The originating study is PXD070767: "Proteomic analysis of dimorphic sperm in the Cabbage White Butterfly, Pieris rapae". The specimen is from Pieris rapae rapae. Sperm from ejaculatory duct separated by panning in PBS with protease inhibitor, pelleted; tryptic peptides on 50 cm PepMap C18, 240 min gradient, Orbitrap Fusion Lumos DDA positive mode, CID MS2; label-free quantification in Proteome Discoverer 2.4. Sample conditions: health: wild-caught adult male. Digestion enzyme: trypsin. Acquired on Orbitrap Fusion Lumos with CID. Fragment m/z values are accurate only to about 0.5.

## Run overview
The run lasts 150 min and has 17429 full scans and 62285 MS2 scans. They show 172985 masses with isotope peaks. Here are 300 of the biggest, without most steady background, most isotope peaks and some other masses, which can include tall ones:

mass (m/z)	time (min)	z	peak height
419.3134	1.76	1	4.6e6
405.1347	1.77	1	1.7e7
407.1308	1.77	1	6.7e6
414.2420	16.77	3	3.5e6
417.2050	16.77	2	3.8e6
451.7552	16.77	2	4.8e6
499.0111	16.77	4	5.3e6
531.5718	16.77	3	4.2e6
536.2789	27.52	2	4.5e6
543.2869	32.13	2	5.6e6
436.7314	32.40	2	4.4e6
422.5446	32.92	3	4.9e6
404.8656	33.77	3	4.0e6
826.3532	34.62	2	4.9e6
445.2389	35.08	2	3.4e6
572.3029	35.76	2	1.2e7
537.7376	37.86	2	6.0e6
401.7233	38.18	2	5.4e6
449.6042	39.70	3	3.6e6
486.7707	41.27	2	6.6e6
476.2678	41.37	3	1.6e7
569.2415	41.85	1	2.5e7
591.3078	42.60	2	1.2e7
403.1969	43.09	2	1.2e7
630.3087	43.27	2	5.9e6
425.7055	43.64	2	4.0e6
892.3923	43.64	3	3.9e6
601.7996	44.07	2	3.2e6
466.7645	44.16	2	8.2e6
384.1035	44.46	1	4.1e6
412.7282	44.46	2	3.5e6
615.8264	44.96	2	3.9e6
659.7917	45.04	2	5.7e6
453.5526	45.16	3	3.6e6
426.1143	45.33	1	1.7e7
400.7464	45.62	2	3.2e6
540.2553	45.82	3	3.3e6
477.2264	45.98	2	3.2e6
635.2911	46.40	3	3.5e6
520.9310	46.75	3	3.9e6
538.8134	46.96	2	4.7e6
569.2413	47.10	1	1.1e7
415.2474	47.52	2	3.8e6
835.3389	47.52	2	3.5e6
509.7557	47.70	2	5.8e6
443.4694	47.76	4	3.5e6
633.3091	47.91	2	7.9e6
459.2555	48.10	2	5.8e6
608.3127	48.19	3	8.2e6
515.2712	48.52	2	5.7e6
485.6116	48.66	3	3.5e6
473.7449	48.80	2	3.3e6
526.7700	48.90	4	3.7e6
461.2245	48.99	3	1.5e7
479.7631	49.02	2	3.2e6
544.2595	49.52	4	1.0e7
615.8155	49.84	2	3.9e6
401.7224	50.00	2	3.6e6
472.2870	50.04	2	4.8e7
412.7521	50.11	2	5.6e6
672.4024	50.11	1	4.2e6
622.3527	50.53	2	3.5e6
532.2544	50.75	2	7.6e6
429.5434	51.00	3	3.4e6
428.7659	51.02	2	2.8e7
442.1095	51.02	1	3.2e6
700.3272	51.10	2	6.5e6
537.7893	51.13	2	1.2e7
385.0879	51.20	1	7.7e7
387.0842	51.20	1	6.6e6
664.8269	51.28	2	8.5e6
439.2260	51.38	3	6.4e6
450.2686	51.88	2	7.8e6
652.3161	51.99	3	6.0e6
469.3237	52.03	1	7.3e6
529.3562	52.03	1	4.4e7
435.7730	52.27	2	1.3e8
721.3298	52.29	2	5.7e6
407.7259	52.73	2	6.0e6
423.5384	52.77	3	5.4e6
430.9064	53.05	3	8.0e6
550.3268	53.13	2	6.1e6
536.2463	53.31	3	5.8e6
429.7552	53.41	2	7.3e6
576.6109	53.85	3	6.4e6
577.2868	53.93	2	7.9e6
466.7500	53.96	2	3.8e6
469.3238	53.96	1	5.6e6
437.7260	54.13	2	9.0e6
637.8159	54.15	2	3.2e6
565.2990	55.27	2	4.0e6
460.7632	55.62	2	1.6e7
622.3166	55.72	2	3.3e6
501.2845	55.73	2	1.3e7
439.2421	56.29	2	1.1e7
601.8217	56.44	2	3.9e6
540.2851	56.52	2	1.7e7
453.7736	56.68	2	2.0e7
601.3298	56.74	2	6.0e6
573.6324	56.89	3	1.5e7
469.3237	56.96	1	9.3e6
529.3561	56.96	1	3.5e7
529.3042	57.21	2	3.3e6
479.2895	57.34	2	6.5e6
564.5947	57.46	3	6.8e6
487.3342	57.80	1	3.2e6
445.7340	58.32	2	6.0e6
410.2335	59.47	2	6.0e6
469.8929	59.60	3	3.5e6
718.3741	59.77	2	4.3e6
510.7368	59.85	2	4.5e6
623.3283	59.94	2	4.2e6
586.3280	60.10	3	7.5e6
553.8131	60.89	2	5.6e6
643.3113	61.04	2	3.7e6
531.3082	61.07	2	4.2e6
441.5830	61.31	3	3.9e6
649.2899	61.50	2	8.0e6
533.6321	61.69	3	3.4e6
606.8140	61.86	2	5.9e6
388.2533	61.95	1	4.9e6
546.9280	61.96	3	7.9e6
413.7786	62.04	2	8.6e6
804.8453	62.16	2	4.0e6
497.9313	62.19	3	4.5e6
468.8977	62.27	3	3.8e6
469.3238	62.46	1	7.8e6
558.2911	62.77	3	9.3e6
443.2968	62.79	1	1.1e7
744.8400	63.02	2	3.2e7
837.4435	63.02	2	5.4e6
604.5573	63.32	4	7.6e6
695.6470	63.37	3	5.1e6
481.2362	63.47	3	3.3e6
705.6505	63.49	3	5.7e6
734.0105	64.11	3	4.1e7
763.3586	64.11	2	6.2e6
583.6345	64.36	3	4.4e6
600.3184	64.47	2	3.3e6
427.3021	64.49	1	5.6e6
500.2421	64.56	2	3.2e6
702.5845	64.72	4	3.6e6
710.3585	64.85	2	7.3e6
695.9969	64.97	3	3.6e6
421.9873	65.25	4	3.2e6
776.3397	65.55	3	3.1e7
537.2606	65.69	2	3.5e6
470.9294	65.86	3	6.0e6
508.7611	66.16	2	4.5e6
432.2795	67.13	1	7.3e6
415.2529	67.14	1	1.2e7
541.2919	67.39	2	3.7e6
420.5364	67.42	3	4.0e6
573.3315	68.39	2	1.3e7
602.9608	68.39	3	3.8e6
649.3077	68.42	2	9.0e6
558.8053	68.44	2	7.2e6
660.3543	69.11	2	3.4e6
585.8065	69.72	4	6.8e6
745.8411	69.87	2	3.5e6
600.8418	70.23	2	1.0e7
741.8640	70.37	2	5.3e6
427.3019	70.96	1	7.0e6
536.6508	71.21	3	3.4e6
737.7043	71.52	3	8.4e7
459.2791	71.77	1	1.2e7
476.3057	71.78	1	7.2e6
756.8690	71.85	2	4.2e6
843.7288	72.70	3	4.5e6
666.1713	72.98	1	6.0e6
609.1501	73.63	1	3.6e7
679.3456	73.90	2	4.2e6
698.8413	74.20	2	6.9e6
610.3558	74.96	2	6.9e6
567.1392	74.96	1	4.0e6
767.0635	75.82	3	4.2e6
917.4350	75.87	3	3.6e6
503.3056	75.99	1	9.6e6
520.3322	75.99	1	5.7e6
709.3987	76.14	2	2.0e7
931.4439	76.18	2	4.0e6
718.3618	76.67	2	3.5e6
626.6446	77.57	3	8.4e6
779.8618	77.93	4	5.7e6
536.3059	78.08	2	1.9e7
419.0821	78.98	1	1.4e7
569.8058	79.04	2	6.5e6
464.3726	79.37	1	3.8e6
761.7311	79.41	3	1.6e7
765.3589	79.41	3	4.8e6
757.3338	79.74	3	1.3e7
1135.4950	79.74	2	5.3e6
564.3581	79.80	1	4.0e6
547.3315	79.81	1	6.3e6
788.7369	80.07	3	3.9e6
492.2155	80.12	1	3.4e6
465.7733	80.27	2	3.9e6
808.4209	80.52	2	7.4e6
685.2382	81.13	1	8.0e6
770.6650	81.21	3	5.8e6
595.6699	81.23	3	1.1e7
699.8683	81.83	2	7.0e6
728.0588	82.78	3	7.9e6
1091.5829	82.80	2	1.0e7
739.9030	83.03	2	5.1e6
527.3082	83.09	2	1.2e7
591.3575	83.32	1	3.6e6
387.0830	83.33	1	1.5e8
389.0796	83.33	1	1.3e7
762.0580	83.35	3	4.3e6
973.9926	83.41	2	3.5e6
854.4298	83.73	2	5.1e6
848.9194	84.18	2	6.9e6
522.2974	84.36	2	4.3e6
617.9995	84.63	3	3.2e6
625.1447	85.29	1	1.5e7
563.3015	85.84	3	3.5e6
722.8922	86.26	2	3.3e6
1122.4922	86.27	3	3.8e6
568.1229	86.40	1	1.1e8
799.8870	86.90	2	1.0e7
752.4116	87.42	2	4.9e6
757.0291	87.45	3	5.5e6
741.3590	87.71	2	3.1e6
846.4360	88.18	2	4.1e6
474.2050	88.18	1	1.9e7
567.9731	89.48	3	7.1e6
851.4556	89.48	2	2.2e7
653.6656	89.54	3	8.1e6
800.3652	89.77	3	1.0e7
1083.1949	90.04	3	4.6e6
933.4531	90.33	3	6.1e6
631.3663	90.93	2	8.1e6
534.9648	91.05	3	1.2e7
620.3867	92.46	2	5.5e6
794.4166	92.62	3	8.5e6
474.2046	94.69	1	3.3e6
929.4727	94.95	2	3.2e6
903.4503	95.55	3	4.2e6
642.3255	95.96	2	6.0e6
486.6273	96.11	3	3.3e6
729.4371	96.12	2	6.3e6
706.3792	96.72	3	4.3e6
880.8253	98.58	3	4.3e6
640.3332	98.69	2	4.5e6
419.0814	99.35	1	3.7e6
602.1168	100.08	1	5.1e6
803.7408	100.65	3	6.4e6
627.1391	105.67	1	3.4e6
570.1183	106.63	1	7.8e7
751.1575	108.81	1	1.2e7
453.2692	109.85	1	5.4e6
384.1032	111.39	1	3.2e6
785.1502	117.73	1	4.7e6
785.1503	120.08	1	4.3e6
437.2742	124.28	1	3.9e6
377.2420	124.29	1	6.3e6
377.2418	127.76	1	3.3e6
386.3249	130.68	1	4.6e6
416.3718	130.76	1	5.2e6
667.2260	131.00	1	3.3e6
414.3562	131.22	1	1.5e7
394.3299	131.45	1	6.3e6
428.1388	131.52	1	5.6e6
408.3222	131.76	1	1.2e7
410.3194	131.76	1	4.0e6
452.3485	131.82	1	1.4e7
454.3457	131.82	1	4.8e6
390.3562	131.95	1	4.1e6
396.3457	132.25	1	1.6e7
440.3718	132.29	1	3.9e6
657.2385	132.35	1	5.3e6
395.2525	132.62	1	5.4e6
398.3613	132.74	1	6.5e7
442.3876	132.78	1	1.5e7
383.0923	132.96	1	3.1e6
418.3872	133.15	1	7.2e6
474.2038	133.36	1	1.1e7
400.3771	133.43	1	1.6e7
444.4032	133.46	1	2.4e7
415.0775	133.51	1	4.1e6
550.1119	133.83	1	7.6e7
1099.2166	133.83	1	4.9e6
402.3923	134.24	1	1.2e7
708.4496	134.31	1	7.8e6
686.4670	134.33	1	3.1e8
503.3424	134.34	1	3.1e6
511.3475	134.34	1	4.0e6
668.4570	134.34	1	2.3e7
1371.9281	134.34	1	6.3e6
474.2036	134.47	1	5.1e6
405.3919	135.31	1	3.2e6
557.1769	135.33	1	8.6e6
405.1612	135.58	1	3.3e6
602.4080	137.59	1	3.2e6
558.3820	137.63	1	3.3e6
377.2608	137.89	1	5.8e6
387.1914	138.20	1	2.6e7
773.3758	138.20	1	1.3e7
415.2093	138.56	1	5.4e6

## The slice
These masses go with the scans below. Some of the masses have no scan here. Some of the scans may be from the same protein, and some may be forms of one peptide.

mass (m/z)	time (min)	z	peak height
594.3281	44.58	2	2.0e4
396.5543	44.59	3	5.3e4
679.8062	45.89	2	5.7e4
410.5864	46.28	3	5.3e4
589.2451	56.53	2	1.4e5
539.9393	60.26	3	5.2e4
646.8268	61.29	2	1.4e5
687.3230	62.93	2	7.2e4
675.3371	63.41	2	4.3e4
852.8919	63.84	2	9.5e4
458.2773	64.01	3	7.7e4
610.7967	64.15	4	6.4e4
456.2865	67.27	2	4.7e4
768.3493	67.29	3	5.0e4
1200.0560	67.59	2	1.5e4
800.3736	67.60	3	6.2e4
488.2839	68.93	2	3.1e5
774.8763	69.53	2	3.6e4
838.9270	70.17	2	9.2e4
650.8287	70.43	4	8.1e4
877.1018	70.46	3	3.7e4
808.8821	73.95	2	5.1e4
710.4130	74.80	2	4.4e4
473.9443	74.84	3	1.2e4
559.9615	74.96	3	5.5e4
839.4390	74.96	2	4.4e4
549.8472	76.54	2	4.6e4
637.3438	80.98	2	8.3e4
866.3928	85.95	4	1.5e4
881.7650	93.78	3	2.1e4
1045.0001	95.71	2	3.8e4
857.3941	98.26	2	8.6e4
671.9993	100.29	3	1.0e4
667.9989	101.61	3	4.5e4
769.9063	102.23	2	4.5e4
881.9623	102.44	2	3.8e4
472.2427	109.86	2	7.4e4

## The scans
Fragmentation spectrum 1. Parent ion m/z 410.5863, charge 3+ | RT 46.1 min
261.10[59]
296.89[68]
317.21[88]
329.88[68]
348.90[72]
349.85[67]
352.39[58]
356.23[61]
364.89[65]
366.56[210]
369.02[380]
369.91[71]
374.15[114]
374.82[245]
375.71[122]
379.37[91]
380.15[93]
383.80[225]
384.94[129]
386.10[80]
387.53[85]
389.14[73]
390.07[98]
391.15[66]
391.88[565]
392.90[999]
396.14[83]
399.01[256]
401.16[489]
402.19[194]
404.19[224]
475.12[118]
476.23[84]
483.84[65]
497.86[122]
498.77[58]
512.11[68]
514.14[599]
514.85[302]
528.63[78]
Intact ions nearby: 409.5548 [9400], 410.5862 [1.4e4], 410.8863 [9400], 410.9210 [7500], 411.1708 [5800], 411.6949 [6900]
Interpreted peaks: -
Peptide candidates: not identified

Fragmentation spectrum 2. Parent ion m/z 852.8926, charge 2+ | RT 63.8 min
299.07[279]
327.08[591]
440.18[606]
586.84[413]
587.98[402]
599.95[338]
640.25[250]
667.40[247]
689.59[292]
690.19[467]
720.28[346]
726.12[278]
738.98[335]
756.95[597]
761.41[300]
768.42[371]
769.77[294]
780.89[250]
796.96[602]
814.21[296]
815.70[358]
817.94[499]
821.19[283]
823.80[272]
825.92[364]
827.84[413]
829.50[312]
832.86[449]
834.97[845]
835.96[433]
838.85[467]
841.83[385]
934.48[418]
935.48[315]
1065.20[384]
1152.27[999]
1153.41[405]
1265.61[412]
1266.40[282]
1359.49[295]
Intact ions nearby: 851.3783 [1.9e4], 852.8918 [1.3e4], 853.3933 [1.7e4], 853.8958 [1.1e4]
Interpreted peaks: {"a2": 299.07, "b2": 327.08, "b3": 440.18, "b5": 640.25, "y12++": 689.59, "y6": 720.28, "y7": 821.19, "y9": 1065.20, "y10": 1152.27, "y10 iso1": 1153.41, "y11": 1265.61}
Peptide candidates: {"YYILSDETC(+57.02)NVEAK": 0.90}
Protein: Uncharacterized protein (PMACD_LOCUS8753, A0A821TFZ9, Pieris macdunnoughi)

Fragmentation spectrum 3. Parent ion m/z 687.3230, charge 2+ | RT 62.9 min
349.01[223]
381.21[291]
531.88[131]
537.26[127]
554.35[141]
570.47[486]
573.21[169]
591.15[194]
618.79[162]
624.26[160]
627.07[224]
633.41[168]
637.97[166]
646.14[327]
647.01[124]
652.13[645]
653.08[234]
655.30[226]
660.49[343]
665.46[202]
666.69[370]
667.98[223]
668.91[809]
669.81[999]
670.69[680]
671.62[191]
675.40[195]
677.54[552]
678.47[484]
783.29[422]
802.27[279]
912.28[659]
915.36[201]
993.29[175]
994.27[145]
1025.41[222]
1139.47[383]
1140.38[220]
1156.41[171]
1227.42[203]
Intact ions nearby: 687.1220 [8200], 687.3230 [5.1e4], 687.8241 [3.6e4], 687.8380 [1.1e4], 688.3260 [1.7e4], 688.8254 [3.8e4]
Interpreted peaks: {"b3": 349.01, "y3": 381.21, "y9++": 570.47, "b5-H2O": 573.21, "b5": 591.15, "y10++": 652.13, "y6": 783.29, "y7": 912.28, "b8": 993.29, "y8": 1025.41, "y9": 1139.47, "y9 iso1": 1140.38, "b9": 1156.41, "b10": 1227.42}
Peptide candidates: {"AYNLEC(+57.02)EIYAK": 0.99}
Protein: Cystathionine beta-synthase-like protein (A0A220K8K7, Pieris rapae)

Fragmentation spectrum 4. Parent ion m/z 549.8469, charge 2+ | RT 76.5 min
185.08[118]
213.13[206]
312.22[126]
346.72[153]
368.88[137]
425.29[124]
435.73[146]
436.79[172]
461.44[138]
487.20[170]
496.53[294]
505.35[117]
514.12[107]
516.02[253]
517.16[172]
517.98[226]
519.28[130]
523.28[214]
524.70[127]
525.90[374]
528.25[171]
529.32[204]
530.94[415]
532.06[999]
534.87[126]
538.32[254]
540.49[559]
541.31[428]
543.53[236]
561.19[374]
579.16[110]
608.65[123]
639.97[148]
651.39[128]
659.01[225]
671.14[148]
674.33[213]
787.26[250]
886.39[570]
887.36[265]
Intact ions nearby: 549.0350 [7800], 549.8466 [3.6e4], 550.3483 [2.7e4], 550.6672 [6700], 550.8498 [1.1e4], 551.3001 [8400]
Interpreted peaks: {"a2": 185.08, "b2": 213.13, "b3": 312.22, "b4": 425.29, "b5": 538.32, "parent-H2O++": 540.49, "y5": 561.19, "y6": 674.33, "y7": 787.26, "y8": 886.39, "y8 iso1": 887.36}
Peptide candidates: {"IVVLLTDGIR": 0.90}
Protein: Cystathionine beta-synthase-like protein (A0A220K8K7, Pieris rapae)

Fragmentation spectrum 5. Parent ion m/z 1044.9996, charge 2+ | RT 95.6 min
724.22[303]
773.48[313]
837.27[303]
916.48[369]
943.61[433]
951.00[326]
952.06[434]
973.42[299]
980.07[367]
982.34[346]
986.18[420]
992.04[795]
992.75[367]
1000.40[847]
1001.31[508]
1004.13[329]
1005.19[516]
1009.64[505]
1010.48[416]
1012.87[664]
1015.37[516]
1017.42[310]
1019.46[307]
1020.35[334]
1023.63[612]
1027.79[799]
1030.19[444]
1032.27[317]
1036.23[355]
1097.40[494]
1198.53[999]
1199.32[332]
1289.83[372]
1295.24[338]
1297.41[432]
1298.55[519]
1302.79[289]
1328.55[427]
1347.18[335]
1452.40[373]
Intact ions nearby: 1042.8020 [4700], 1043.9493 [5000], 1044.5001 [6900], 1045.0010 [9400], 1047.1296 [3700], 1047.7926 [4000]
Interpreted peaks: {"y6": 724.22, "b10-H2O": 973.42, "y8": 982.34, "y9": 1097.40, "y10": 1198.53, "y11": 1297.41}
Peptide candidates: {"SVATGFEVVTDEESFLMAR isolated at M+1": 0.90}
Protein: Cystathionine beta-synthase-like protein (A0A220K8K7, Pieris rapae)

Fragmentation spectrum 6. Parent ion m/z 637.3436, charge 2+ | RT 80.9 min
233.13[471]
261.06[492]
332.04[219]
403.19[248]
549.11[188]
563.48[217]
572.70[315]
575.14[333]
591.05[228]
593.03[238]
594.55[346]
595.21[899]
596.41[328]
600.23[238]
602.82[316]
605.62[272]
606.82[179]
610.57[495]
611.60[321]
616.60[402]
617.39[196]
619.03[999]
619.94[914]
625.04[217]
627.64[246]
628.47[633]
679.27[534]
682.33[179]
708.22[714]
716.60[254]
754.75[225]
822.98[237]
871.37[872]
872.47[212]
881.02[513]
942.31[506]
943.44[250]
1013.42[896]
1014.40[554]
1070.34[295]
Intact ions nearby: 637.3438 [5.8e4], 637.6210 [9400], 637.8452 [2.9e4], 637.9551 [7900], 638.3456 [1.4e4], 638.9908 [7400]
Interpreted peaks: {"a2": 233.13, "b2": 261.06, "b3": 332.04, "b4": 403.19, "y5": 595.21, "parent-H2O++": 628.47, "b6": 679.27, "y6": 708.22, "y7": 871.37, "y7 iso1": 872.47, "y8": 942.31, "y8 iso1": 943.44, "y9": 1013.42, "y9 iso1": 1014.40, "b9": 1070.34}
Peptide candidates: {"LFAAYLYEVGK": 0.99}
Protein: Peptidase M20 dimerisation domain-containing protein (PMACD_LOCUS12576, A0A821VXB5, Pieris macdunnoughi)

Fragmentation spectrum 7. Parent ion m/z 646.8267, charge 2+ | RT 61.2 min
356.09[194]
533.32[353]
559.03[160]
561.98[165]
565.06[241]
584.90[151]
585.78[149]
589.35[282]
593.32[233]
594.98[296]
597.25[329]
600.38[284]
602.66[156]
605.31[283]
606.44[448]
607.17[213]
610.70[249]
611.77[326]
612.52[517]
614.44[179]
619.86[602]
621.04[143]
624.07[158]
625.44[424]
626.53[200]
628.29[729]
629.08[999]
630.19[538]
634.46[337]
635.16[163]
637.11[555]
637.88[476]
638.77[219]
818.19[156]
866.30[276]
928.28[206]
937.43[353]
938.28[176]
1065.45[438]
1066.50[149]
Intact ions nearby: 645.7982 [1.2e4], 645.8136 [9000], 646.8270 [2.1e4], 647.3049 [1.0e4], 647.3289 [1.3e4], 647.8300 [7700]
Interpreted peaks: {"b3": 356.09, "y9++": 533.32, "y5": 589.35, "y7": 866.30, "y8": 937.43, "y8 iso1": 938.28, "y9": 1065.45, "y9 iso1": 1066.50}
Peptide candidates: {"NLQANYDDLVK": 0.90}
Protein: Uncharacterized protein (PMACD_LOCUS8753, A0A821TFZ9, Pieris macdunnoughi)

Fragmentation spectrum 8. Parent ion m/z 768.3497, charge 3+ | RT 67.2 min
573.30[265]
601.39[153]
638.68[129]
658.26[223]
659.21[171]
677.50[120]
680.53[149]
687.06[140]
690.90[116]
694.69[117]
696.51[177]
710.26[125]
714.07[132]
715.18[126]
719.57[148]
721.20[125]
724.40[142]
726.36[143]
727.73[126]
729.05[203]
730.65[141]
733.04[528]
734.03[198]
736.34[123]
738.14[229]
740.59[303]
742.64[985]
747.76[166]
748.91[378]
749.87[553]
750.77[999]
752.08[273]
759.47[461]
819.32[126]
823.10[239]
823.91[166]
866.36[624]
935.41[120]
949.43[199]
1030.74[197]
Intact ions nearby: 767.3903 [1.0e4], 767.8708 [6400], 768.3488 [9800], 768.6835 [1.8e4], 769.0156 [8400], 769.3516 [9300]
Interpreted peaks: {"b5": 573.30, "y5": 658.26, "b13++": 759.47, "y15++": 866.36, "y8": 949.43}
Peptide candidates: {"DTDQIAQPC(+57.02)HGMYGAPLIC(+57.02)R": 0.90}
Protein: Peptidase S1 domain-containing protein (PMACD_LOCUS610, A0A821LFK9, Pieris macdunnoughi)

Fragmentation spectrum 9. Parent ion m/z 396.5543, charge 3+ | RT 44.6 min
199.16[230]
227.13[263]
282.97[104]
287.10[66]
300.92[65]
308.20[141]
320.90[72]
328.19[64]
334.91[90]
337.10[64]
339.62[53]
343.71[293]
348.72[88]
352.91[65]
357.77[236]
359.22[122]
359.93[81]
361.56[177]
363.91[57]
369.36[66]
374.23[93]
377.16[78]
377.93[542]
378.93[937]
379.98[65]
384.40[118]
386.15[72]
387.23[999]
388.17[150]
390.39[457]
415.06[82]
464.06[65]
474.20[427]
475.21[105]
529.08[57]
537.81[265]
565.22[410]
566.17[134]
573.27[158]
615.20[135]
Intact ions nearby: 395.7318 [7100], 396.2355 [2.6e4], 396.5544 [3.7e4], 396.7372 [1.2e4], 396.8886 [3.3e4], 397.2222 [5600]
Interpreted peaks: {"y5++": 287.10, "b5++": 308.20, "b6-H2O++": 348.72, "b6++": 357.77, "y3": 359.22, "parent-H2O+++": 390.39, "b7++": 415.06, "y4": 474.20, "y4 iso1": 475.21, "y9++": 537.81, "y5": 573.27, "b5": 615.20}
Peptide candidates: {"LKDEEVDIVK": 0.90}
Protein: Protein disulfide-isomerase (PIBRA_LOCUS1456, A0A9P0SVP0, Pieris brassicae)

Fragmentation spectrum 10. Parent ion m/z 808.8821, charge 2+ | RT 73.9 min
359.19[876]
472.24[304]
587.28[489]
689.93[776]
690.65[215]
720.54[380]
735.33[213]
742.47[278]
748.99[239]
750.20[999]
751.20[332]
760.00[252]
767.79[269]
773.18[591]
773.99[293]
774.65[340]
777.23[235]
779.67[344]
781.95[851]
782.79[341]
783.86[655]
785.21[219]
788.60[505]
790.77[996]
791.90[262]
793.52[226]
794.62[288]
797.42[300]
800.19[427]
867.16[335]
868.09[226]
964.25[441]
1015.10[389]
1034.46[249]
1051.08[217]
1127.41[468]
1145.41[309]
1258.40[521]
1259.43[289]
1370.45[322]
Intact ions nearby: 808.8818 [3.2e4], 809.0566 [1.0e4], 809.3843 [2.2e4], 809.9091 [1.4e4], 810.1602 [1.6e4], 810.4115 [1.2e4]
Interpreted peaks: {"y3": 359.19, "y4": 472.24, "y5": 587.28, "y6": 750.20, "y6 iso1": 751.20, "b7": 867.16, "b7 iso1": 868.09, "y8": 964.25, "y9": 1127.41, "b9": 1145.41, "b10": 1258.40, "b10 iso1": 1259.43, "y11": 1370.45}
Peptide candidates: {"VFNEYDVYDLPSR": 0.99}
Protein: Uncharacterized protein (PMACD_LOCUS8753, A0A821TFZ9, Pieris macdunnoughi)

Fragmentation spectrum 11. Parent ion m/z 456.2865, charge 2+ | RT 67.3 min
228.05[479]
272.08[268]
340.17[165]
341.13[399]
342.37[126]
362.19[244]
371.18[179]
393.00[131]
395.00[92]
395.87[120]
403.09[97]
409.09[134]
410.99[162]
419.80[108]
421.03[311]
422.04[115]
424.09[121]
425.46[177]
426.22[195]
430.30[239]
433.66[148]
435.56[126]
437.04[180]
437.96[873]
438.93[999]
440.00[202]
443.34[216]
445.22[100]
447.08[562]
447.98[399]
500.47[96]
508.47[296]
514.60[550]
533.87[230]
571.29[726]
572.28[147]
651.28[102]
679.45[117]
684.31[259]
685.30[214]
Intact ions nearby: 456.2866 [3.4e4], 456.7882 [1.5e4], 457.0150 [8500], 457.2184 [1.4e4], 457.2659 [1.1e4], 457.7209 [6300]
Interpreted peaks: {"b2": 228.05, "y2": 272.08, "b3": 341.13, "y3": 371.18, "parent-H2O++": 447.08, "y5": 571.29, "y5 iso1": 572.28, "y6": 684.31}
Peptide candidates: {"LNILSVPR": 0.90}
Protein: Uncharacterized protein (PIBRA_LOCUS11478, A0A9P0TND4, Pieris brassicae)

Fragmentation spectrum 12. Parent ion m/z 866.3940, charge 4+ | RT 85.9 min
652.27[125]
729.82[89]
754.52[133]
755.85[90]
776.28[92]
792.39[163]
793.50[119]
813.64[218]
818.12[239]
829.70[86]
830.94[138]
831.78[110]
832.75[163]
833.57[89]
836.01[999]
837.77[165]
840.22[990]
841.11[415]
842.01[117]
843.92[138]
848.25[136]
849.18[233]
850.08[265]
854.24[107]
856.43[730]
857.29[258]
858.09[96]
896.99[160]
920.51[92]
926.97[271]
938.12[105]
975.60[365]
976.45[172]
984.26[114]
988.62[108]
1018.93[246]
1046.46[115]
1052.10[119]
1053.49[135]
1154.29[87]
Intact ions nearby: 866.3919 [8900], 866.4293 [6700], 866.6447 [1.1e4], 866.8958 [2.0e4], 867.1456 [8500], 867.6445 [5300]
Interpreted peaks: {"y6": 652.27}
Peptide candidates: {"(+57.02)-AANKELDEMC(+57.02)LDLDLSGFTEGIDSEAFETGK": 0.30}
Protein: Uncharacterized protein (PMACD_LOCUS8753, A0A821TFZ9, Pieris macdunnoughi), if the peptide is right

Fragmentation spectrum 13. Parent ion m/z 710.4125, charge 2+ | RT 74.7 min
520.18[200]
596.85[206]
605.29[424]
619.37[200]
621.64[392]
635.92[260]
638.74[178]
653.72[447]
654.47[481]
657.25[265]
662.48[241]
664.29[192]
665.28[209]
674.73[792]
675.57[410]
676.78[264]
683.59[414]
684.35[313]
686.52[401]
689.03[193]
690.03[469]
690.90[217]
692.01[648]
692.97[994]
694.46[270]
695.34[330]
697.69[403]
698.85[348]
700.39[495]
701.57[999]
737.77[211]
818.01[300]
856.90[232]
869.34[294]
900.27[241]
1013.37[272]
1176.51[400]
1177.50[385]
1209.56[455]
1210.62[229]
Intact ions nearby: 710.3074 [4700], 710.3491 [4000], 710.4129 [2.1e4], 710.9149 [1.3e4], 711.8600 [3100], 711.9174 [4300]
Interpreted peaks: {"b5": 520.18, "y12++": 605.29, "b6": 619.37, "y13++": 653.72, "parent-H2O++": 701.57, "y9": 900.27, "y10": 1013.37, "b12": 1176.51, "y12": 1209.56, "y12 iso1": 1210.62}
Peptide candidates: {"LPPVLVGTLGNDPK": 0.99}
Protein: Peptidase M20 dimerisation domain-containing protein (PMACD_LOCUS12576, A0A821VXB5, Pieris macdunnoughi)

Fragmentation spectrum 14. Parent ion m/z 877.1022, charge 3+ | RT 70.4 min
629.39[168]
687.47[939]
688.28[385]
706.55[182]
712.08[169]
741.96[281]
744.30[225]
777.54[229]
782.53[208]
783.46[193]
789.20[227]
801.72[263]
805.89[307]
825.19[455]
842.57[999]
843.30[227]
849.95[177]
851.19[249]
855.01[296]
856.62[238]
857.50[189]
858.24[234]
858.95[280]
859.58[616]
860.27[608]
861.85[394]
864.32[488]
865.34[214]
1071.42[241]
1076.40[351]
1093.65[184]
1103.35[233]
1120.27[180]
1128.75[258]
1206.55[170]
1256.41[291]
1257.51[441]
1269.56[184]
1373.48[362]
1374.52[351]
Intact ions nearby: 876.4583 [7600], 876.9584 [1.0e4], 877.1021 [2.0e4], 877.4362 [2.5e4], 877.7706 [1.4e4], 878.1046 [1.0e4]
Interpreted peaks: {"y13++": 687.47, "y14++": 744.30, "b14++": 777.54, "y7": 789.20, "y15++": 801.72, "b15++": 805.89, "y16++": 858.24, "b20++": 1071.42, "y10": 1076.40, "b11": 1256.41, "y13": 1373.48, "y13 iso1": 1374.52}
Peptide candidates: {"IRDETQTAIDLPAEGDDSDVITVR": 0.90}
Protein: K Homology domain-containing protein (PIBRA_LOCUS6340, A0A9P0THY9, Pieris brassicae)

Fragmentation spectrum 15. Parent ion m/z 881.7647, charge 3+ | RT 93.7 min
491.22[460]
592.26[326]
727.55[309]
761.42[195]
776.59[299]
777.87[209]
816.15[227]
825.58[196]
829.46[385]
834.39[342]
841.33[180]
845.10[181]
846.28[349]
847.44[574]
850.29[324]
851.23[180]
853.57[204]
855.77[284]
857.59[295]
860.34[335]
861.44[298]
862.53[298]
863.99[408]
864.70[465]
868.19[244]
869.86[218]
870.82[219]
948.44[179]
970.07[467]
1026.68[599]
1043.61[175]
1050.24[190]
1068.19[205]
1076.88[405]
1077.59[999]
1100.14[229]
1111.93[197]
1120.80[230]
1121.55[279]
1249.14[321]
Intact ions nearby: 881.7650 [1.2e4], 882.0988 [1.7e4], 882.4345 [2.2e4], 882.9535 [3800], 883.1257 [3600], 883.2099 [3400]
Interpreted peaks: {"y4": 491.22, "y5": 592.26, "b12++": 727.55, "y7": 834.39, "y15++": 870.82, "b16++": 970.07, "b17++": 1026.68, "b18-H2O++": 1068.19, "b18++": 1076.88, "b19++": 1120.80, "b21++": 1249.14}
Peptide candidates: {"KIEEFEQMLAAYDQLELTSEQK": 0.90}
Protein: Uncharacterized protein (PMACD_LOCUS8753, A0A821TFZ9, Pieris macdunnoughi)

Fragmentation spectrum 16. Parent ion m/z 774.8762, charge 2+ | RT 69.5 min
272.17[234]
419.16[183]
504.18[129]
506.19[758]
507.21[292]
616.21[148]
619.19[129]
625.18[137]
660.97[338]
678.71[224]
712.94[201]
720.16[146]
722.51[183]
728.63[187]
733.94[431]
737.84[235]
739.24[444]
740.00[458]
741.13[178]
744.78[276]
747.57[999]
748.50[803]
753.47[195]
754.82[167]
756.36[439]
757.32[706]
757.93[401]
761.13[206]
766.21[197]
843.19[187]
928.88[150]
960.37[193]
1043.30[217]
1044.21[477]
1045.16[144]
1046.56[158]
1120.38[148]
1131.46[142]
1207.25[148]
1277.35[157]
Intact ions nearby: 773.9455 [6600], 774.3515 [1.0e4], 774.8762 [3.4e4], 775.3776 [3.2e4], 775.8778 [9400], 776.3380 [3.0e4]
Interpreted peaks: {"y2 or a3": 272.17, "y3": 419.16, "y4": 506.19, "y4 iso1": 507.21, "y5": 619.19, "y11++": 625.18, "y6": 747.57, "y9": 960.37, "b10": 1043.30, "y10": 1120.38, "b12": 1277.35}
Peptide candidates: {"IADEC(+57.02)GGVQISFPR": 0.99}
Protein: K Homology domain-containing protein (PIBRA_LOCUS6340, A0A9P0THY9, Pieris brassicae)

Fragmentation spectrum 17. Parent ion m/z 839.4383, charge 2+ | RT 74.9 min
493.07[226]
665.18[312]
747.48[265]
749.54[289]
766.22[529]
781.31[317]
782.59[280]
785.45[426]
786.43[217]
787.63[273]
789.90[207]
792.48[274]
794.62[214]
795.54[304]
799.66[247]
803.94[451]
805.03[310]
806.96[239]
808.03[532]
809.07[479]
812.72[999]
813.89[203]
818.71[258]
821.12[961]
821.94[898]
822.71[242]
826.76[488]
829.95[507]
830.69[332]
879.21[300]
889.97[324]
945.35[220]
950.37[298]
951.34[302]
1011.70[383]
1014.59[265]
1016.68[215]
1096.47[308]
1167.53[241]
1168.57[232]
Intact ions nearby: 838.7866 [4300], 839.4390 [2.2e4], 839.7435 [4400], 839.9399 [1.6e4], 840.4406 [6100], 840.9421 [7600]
Interpreted peaks: {"y4": 493.07, "y6": 665.18, "y7": 766.22, "b8-H2O": 781.31, "y15++": 803.94, "parent-H2O++": 830.69, "y8": 879.21, "y9": 950.37, "b12-H2O": 1167.53}
Peptide candidates: {"AEIVTTLALTTAEC(+57.02)GK": 0.90}
Protein: Uncharacterized protein (PMACD_LOCUS8753, A0A821TFZ9, Pieris macdunnoughi)

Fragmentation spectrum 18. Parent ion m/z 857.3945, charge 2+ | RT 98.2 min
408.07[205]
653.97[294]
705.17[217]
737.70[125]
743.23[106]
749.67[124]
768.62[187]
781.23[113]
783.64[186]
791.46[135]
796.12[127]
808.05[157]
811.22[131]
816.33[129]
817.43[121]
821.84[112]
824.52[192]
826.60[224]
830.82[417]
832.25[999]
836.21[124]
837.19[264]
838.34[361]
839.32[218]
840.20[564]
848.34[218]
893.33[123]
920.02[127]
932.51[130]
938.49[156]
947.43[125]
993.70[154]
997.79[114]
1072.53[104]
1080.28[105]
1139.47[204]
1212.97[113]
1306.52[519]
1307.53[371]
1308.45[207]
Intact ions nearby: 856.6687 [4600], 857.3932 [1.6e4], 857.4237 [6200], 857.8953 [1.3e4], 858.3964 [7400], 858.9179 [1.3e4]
Interpreted peaks: {"b3": 408.07, "y11++": 653.97, "y6": 705.17, "b6": 781.23, "parent-H2O++": 848.34, "y9": 1080.28, "y11": 1306.52, "y11 iso1": 1307.53}
Peptide candidates: {"MFEPEFDLSWDGLK": 0.90}
Protein: Peptidase S1 domain-containing protein (PMACD_LOCUS610, A0A821LFK9, Pieris macdunnoughi)

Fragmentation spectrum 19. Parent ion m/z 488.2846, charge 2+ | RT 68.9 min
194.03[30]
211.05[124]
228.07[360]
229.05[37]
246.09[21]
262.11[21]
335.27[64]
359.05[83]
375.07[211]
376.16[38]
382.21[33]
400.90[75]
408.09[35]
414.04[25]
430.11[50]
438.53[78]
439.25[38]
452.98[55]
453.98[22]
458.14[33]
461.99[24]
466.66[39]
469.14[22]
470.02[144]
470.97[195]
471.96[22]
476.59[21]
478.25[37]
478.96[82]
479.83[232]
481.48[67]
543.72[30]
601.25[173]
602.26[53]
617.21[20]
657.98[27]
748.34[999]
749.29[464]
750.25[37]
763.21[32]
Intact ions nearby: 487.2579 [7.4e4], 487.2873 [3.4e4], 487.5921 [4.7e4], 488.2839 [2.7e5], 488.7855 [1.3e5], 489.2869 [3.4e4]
Interpreted peaks: {"b2-NH3": 211.05, "b2": 228.07, "y2": 246.09, "y3": 359.05, "b3": 375.07, "b3 iso1": 376.16, "parent-H2O++": 478.96, "y5": 601.25, "y5 iso1": 602.26, "b5": 617.21, "y6": 748.34, "y6 iso1": 749.29}
Peptide candidates: {"VQFLEIAR": 0.98}
Protein: Peptidase S1 domain-containing protein (PMACD_LOCUS610, A0A821LFK9, Pieris macdunnoughi)

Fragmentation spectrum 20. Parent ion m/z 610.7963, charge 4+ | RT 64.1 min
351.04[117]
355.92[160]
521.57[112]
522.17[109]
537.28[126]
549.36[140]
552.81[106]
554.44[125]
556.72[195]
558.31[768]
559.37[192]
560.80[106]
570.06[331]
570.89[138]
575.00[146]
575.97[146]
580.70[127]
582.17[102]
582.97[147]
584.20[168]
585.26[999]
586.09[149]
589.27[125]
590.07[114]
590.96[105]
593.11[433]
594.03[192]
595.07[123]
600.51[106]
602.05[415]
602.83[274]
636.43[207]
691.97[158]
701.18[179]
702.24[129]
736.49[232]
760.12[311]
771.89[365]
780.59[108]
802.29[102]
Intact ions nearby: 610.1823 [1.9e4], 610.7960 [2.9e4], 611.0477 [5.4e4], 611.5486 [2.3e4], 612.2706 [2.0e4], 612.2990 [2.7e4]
Interpreted peaks: {"y5-NH3": 537.28, "y5": 554.44, "b10++": 585.26, "y12++": 636.43, "y13++ or y6": 701.18, "y14++": 736.49, "y21+++": 760.12, "y15++": 771.89}
Peptide candidates: {"YPNC(+57.02)HIIAAEPDGSTIFNVHGK": 0.90}
Protein: Cystathionine beta-synthase-like protein (A0A220K8K7, Pieris rapae)

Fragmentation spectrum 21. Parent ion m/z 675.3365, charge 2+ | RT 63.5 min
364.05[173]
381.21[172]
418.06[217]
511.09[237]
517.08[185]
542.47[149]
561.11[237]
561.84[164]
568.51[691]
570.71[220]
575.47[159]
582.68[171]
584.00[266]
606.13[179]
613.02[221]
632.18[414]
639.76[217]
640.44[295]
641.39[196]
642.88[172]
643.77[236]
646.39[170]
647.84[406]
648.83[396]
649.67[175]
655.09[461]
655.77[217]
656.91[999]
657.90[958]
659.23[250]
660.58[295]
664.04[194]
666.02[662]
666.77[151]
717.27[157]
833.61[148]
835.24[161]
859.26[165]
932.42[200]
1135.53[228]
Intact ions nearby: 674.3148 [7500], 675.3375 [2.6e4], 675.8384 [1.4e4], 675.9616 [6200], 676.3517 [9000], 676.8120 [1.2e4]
Interpreted peaks: {"y3": 418.06, "y4": 517.08, "y9++": 568.51, "y5": 632.18, "parent-H2O++": 666.02, "y7": 859.26, "b8": 932.42, "y9": 1135.53}
Peptide candidates: {"TIFEQVDVDQR": 0.50}
Protein: Uncharacterized protein (PMACD_LOCUS8753, A0A821TFZ9, Pieris macdunnoughi), if the peptide is right

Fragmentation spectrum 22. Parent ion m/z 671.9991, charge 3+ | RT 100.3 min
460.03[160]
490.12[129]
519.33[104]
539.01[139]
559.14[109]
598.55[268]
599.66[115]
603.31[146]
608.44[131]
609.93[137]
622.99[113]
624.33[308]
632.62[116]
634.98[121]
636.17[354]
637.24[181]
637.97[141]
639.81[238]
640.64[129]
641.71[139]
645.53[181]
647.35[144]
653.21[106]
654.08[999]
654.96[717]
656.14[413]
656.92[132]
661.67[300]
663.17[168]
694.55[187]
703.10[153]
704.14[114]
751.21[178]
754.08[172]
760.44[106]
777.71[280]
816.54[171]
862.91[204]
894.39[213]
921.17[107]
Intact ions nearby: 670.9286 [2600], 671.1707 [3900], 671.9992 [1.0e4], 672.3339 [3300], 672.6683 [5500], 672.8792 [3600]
Interpreted peaks: {"y4": 460.03, "y8++": 490.12, "b15++": 862.91}
Peptide candidates: {"DHLLNLAEEYLQDVADR": 0.90}
Protein: K Homology domain-containing protein (PIBRA_LOCUS6340, A0A9P0THY9, Pieris brassicae)

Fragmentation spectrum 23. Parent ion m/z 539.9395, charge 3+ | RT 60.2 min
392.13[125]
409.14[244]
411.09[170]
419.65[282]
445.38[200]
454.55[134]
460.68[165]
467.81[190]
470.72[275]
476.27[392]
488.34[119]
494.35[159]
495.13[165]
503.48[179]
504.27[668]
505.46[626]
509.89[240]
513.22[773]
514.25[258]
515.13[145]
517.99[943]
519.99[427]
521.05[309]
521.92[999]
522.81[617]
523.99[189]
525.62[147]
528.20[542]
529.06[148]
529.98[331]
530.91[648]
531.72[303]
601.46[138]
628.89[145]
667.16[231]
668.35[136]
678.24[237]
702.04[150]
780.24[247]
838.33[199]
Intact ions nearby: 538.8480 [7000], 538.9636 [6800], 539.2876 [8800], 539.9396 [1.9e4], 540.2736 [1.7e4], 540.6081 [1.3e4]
Interpreted peaks: {"y3": 409.14, "b7++": 419.65, "y7++": 470.72, "b8++": 476.27, "y5": 667.16, "b6": 678.24, "y6": 780.24, "b7": 838.33}
Peptide candidates: {"LLHSNIC(+57.02)LEEYAR": 0.90}
Protein: Uncharacterized protein (PMACD_LOCUS8753, A0A821TFZ9, Pieris macdunnoughi)

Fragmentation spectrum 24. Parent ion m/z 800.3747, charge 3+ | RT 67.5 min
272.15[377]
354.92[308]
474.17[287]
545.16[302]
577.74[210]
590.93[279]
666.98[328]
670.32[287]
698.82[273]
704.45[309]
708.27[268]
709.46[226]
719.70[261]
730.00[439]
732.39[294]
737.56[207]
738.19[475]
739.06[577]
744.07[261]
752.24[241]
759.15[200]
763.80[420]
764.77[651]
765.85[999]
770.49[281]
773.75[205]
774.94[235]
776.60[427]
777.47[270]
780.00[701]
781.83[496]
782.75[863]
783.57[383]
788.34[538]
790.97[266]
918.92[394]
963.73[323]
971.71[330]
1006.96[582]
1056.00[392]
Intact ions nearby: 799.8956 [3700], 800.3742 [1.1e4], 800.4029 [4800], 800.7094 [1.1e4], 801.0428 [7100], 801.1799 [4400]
Interpreted peaks: {"y2": 272.15, "y6++": 354.92, "y4": 474.17, "y5": 545.16, "y11++": 577.74, "y6": 708.27, "b15++": 752.24, "b18-H2O++": 918.92, "b19++": 963.73, "b20++": 1006.96}
Peptide candidates: {"SNQVGQGEVLYAADASTYASDPR": 0.60}
Protein: Uncharacterized protein (PMACD_LOCUS8753, A0A821TFZ9, Pieris macdunnoughi), if the peptide is right

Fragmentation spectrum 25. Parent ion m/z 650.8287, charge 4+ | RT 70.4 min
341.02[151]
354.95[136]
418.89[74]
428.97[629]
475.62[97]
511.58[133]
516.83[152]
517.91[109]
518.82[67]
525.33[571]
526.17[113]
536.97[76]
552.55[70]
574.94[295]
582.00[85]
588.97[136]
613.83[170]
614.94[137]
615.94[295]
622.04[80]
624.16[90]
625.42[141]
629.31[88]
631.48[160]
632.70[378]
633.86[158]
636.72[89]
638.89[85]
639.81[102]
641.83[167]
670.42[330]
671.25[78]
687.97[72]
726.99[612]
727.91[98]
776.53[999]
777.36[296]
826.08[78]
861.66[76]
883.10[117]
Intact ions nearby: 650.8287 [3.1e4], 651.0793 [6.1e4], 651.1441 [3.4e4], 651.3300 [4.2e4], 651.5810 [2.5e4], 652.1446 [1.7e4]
Interpreted peaks: {"b6++ or y6++": 354.95, "b7++": 418.89, "b8++": 475.62, "b9++": 525.33, "b10++": 574.94, "y10++": 613.83, "b11++": 631.48, "y11++": 670.42, "b12++": 687.97, "y12++": 726.99, "y13++": 776.53, "y14++": 826.08}
Peptide candidates: {"IHDNDLQNVVILNQFENHANPR": 0.90}
Protein: Cystathionine beta-synthase-like protein (A0A220K8K7, Pieris rapae)

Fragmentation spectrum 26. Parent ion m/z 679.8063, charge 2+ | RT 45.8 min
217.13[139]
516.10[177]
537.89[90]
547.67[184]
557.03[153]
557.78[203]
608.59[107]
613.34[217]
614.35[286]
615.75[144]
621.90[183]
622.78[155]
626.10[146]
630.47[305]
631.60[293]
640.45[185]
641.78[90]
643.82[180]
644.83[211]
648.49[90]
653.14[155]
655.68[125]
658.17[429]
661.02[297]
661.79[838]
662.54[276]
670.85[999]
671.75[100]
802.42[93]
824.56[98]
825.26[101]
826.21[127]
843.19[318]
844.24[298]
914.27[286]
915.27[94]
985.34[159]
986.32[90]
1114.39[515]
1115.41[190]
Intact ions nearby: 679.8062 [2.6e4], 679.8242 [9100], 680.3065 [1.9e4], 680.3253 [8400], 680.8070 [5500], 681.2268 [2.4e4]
Interpreted peaks: {"a2 or y2-NH3": 217.13, "b5": 516.10, "y4": 557.03, "y10++": 557.78, "y11++": 614.35, "y5": 658.17, "parent-H2O++": 670.85, "y7-H2O": 825.26, "y7-NH3": 826.21, "y7": 843.19, "y8": 914.27, "y8 iso1": 915.27, "y9": 985.34, "y9 iso1": 986.32, "y10": 1114.39, "y10 iso1": 1115.41}
Peptide candidates: {"MIEAANATC(+57.02)YSK": 0.99}
Protein: Uncharacterized protein (PIBRA_LOCUS11478, A0A9P0TND4, Pieris brassicae)

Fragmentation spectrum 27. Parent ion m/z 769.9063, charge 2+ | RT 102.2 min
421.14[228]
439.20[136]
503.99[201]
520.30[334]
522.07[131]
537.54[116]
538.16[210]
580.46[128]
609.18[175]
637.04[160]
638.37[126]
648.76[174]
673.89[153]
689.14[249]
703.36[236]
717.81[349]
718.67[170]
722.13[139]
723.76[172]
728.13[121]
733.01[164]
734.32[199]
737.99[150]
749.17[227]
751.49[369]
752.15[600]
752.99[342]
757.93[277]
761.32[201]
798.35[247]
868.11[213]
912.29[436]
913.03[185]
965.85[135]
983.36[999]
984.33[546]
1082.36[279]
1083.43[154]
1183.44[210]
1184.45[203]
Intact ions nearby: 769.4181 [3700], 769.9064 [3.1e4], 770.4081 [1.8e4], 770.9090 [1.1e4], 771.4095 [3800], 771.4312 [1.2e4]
Interpreted peaks: {"b4-H2O": 439.20, "y4": 522.07, "b5-H2O": 538.16, "b6-H2O": 609.18, "y11++": 648.76, "y6": 798.35, "y7": 912.29, "y8": 983.36, "y8 iso1": 984.33, "y9": 1082.36, "y9 iso1": 1083.43, "y10": 1183.44}
Peptide candidates: {"ELLTVANFEDFLK": 0.99}
Protein: Protein disulfide-isomerase (PIBRA_LOCUS1456, A0A9P0SVP0, Pieris brassicae)

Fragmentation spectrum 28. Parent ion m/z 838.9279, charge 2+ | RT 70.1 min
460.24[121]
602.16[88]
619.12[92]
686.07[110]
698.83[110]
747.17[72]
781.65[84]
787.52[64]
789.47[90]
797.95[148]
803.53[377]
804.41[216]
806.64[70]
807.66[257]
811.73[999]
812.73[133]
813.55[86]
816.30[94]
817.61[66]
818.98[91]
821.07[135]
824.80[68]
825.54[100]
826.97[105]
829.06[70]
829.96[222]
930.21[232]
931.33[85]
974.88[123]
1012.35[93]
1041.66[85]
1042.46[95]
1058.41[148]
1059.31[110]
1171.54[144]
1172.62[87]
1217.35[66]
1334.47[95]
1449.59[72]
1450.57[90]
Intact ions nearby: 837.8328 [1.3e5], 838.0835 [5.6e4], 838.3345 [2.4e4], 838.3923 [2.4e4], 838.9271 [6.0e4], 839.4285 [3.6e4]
Interpreted peaks: {"y4": 460.24, "b5-NH3": 602.16, "b5": 619.12, "b6": 747.17, "y7": 816.30, "parent-H2O++": 829.96, "y8": 930.21, "y8 iso1": 931.33, "y9": 1058.41, "y9 iso1": 1059.31, "y10": 1171.54, "y10 iso1": 1172.62, "b10": 1217.35, "y11": 1334.47, "y12": 1449.59}
Peptide candidates: {"NIDYLQNENIALEK": 0.99}
Protein: Uncharacterized protein (PMACD_LOCUS8753, A0A821TFZ9, Pieris macdunnoughi)

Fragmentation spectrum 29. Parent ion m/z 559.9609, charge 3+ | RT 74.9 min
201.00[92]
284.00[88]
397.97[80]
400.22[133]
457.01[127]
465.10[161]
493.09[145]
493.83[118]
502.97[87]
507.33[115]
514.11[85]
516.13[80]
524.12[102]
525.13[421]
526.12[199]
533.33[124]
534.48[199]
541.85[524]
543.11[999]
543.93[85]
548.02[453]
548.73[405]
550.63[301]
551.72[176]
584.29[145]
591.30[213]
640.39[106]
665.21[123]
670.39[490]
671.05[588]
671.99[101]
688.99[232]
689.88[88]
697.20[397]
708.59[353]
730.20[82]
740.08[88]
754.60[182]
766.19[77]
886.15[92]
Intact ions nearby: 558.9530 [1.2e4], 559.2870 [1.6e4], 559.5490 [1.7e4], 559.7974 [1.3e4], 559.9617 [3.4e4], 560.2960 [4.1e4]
Interpreted peaks: {"b2": 201.00, "b8++": 400.22, "b9++": 457.01, "y4": 493.09, "b10++": 507.33, "b5": 514.11, "b11-H2O++": 548.73, "b12-H2O++": 584.29, "y6": 665.21}
Peptide candidates: {"AEIVTTLALTTAEC(+57.02)GK": 0.90}
Protein: Uncharacterized protein (PMACD_LOCUS8753, A0A821TFZ9, Pieris macdunnoughi)

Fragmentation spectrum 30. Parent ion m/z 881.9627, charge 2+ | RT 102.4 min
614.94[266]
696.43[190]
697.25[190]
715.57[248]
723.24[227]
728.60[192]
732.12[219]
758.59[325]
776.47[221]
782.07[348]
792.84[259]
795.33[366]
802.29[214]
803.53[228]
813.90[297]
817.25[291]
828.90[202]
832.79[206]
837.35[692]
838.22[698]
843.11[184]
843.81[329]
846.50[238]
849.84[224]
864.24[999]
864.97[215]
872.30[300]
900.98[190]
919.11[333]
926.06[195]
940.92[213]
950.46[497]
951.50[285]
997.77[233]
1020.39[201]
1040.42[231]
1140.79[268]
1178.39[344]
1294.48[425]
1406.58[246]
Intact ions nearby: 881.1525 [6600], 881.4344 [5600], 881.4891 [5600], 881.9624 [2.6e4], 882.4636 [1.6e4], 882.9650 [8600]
Interpreted peaks: {"y6": 723.24, "b7-H2O": 795.33, "y7": 837.35, "y8": 950.46, "y8 iso1": 951.50, "b9": 1040.42, "y10": 1178.39, "y12": 1406.58}
Peptide candidates: {"NLELDDLINSFQLTK": 0.90}
Protein: a variant or close relative of Uncharacterized protein (PMACD_LOCUS8753, A0A821TFZ9, Pieris macdunnoughi)

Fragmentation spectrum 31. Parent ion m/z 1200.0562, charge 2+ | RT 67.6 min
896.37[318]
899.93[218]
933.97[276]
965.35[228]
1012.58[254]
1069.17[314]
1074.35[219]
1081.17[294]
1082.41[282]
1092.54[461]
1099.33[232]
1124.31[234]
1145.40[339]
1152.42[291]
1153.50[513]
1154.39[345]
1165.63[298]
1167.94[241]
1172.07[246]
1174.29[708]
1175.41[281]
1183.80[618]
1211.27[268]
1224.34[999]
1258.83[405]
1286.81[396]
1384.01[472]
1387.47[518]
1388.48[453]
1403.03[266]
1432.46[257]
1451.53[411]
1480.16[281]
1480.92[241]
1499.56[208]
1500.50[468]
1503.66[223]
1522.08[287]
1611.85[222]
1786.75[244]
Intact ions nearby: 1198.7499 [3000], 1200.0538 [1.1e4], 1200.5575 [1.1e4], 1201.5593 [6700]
Interpreted peaks: {"y8": 896.37, "b10": 1012.58, "y21++": 1099.33, "y11": 1153.50, "y11 iso1": 1154.39, "y12": 1224.34, "y13": 1387.47, "y13 iso1": 1388.48, "b14": 1432.46, "y14": 1500.50, "b15": 1503.66}
Peptide candidates: {"SNQVGQGEVLYAADASTYASDPR": 0.90}
Protein: Uncharacterized protein (PMACD_LOCUS8753, A0A821TFZ9, Pieris macdunnoughi)

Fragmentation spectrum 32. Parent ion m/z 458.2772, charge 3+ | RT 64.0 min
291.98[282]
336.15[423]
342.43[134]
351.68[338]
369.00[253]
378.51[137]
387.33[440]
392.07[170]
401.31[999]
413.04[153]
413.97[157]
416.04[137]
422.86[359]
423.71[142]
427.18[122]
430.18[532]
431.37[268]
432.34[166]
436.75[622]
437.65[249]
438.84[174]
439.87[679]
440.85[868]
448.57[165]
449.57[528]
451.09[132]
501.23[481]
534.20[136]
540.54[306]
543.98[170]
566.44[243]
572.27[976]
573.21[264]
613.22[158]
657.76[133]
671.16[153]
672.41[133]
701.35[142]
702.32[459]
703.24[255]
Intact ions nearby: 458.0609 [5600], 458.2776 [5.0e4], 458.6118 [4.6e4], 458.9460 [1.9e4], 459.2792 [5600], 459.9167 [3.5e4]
Interpreted peaks: {"y7++": 336.15, "b6++": 351.68, "b7++": 401.31, "y4": 430.18, "b8++": 436.75, "y5": 501.23, "y11++": 566.44, "y6": 572.27, "y6 iso1": 573.21, "b5-H2O": 613.22, "b6": 702.32, "b6 iso1": 703.24}
Peptide candidates: {"LKPEYAVAAGILK": 0.90}
Protein: Protein disulfide-isomerase (PIBRA_LOCUS1456, A0A9P0SVP0, Pieris brassicae)

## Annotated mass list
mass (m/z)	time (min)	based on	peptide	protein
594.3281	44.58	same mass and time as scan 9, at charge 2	LKDEEVDIVK	Protein disulfide-isomerase (A0A9P0SVP0)
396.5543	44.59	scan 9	LKDEEVDIVK	Protein disulfide-isomerase (A0A9P0SVP0)
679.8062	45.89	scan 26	MIEAANATC(+57.02)YSK	Uncharacterized protein (A0A9P0TND4)
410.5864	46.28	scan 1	unlabelled	-
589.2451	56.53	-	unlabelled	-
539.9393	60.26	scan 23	LLHSNIC(+57.02)LEEYAR	Uncharacterized protein (A0A821TFZ9)
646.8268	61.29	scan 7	NLQANYDDLVK	Uncharacterized protein (A0A821TFZ9)
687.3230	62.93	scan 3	AYNLEC(+57.02)EIYAK	Cystathionine beta-synthase-like protein (A0A220K8K7)
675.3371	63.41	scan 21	TIFEQVDVDQR (only a guess)	Uncharacterized protein (A0A821TFZ9), if the peptide is right
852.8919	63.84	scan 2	YYILSDETC(+57.02)NVEAK	Uncharacterized protein (A0A821TFZ9)
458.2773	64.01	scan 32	LKPEYAVAAGILK	Protein disulfide-isomerase (A0A9P0SVP0)
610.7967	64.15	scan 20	YPNC(+57.02)HIIAAEPDGSTIFNVHGK	Cystathionine beta-synthase-like protein (A0A220K8K7)
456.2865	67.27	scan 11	LNILSVPR	Uncharacterized protein (A0A9P0TND4)
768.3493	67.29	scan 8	DTDQIAQPC(+57.02)HGMYGAPLIC(+57.02)R	Peptidase S1 domain-containing protein (A0A821LFK9)
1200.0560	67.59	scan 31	SNQVGQGEVLYAADASTYASDPR	Uncharacterized protein (A0A821TFZ9)
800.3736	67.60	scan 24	SNQVGQGEVLYAADASTYASDPR (uncertain)	Uncharacterized protein (A0A821TFZ9), if the peptide is right
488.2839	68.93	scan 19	VQFLEIAR	Peptidase S1 domain-containing protein (A0A821LFK9)
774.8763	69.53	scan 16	IADEC(+57.02)GGVQISFPR	K Homology domain-containing protein (A0A9P0THY9)
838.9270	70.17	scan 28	NIDYLQNENIALEK	Uncharacterized protein (A0A821TFZ9)
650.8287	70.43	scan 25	IHDNDLQNVVILNQFENHANPR	Cystathionine beta-synthase-like protein (A0A220K8K7)
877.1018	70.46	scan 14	IRDETQTAIDLPAEGDDSDVITVR	K Homology domain-containing protein (A0A9P0THY9)
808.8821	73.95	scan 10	VFNEYDVYDLPSR	Uncharacterized protein (A0A821TFZ9)
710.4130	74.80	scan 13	LPPVLVGTLGNDPK	Peptidase M20 dimerisation domain-containing protein (A0A821VXB5)
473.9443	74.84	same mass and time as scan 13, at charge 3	LPPVLVGTLGNDPK	Peptidase M20 dimerisation domain-containing protein (A0A821VXB5)
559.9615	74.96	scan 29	AEIVTTLALTTAEC(+57.02)GK	Uncharacterized protein (A0A821TFZ9)
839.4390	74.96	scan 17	AEIVTTLALTTAEC(+57.02)GK	Uncharacterized protein (A0A821TFZ9)
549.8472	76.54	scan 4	IVVLLTDGIR	Cystathionine beta-synthase-like protein (A0A220K8K7)
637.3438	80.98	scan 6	LFAAYLYEVGK	Peptidase M20 dimerisation domain-containing protein (A0A821VXB5)
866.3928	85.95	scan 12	(+57.02)-AANKELDEMC(+57.02)LDLDLSGFTEGIDSEAFETGK (only a guess)	Uncharacterized protein (A0A821TFZ9), if the peptide is right
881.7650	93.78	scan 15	KIEEFEQMLAAYDQLELTSEQK	Uncharacterized protein (A0A821TFZ9)
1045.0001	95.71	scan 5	SVATGFEVVTDEESFLMAR isolated at M+1	Cystathionine beta-synthase-like protein (A0A220K8K7)
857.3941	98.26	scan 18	MFEPEFDLSWDGLK	Peptidase S1 domain-containing protein (A0A821LFK9)
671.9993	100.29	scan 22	DHLLNLAEEYLQDVADR	K Homology domain-containing protein (A0A9P0THY9)
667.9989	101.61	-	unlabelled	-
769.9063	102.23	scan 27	ELLTVANFEDFLK	Protein disulfide-isomerase (A0A9P0SVP0)
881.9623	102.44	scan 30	NLELDDLINSFQLTK	a variant or close relative of Uncharacterized protein (A0A821TFZ9)
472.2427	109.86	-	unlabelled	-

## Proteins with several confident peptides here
- Scans 2, 7, 10, 15, 17, 23, 28, 29, 30 and 31: 9 peptides of Uncharacterized protein (PMACD_LOCUS8753, A0A821TFZ9, Pieris macdunnoughi) or of its close relatives. Scans 12, 21 and 24 may belong here too.
- Scans 3, 4, 5, 20 and 25: 5 peptides of Cystathionine beta-synthase-like protein (A0A220K8K7, Pieris rapae). These scans cover residues 51-61, 155-176, 217-238, 259-277 and 313-322 of its 495 residues.
- Scans 6 and 13: 2 peptides of Peptidase M20 dimerisation domain-containing protein (PMACD_LOCUS12576, A0A821VXB5, Pieris macdunnoughi). These scans cover residues 124-137 and 511-521 of its 524 residues.
- Scans 8, 18 and 19: 3 peptides of Peptidase S1 domain-containing protein (PMACD_LOCUS610, A0A821LFK9, Pieris macdunnoughi). These scans cover residues 188-195, 230-249 and 291-304 of its 338 residues.
- Scans 9, 27 and 32: 3 peptides of Protein disulfide-isomerase (PIBRA_LOCUS1456, A0A9P0SVP0, Pieris brassicae). These scans cover residues 57-69, 136-148 and 408-417 of its 487 residues.
- Scans 11 and 26: 2 peptides of Uncharacterized protein (PIBRA_LOCUS11478, A0A9P0TND4, Pieris brassicae). These scans cover residues 21-28 and 92-103 of its 223 residues.
- Scans 14, 16 and 22: 3 peptides of K Homology domain-containing protein (PIBRA_LOCUS6340, A0A9P0THY9, Pieris brassicae). These scans cover residues 602-625, 821-834 and 1161-1177 of its 1255 residues.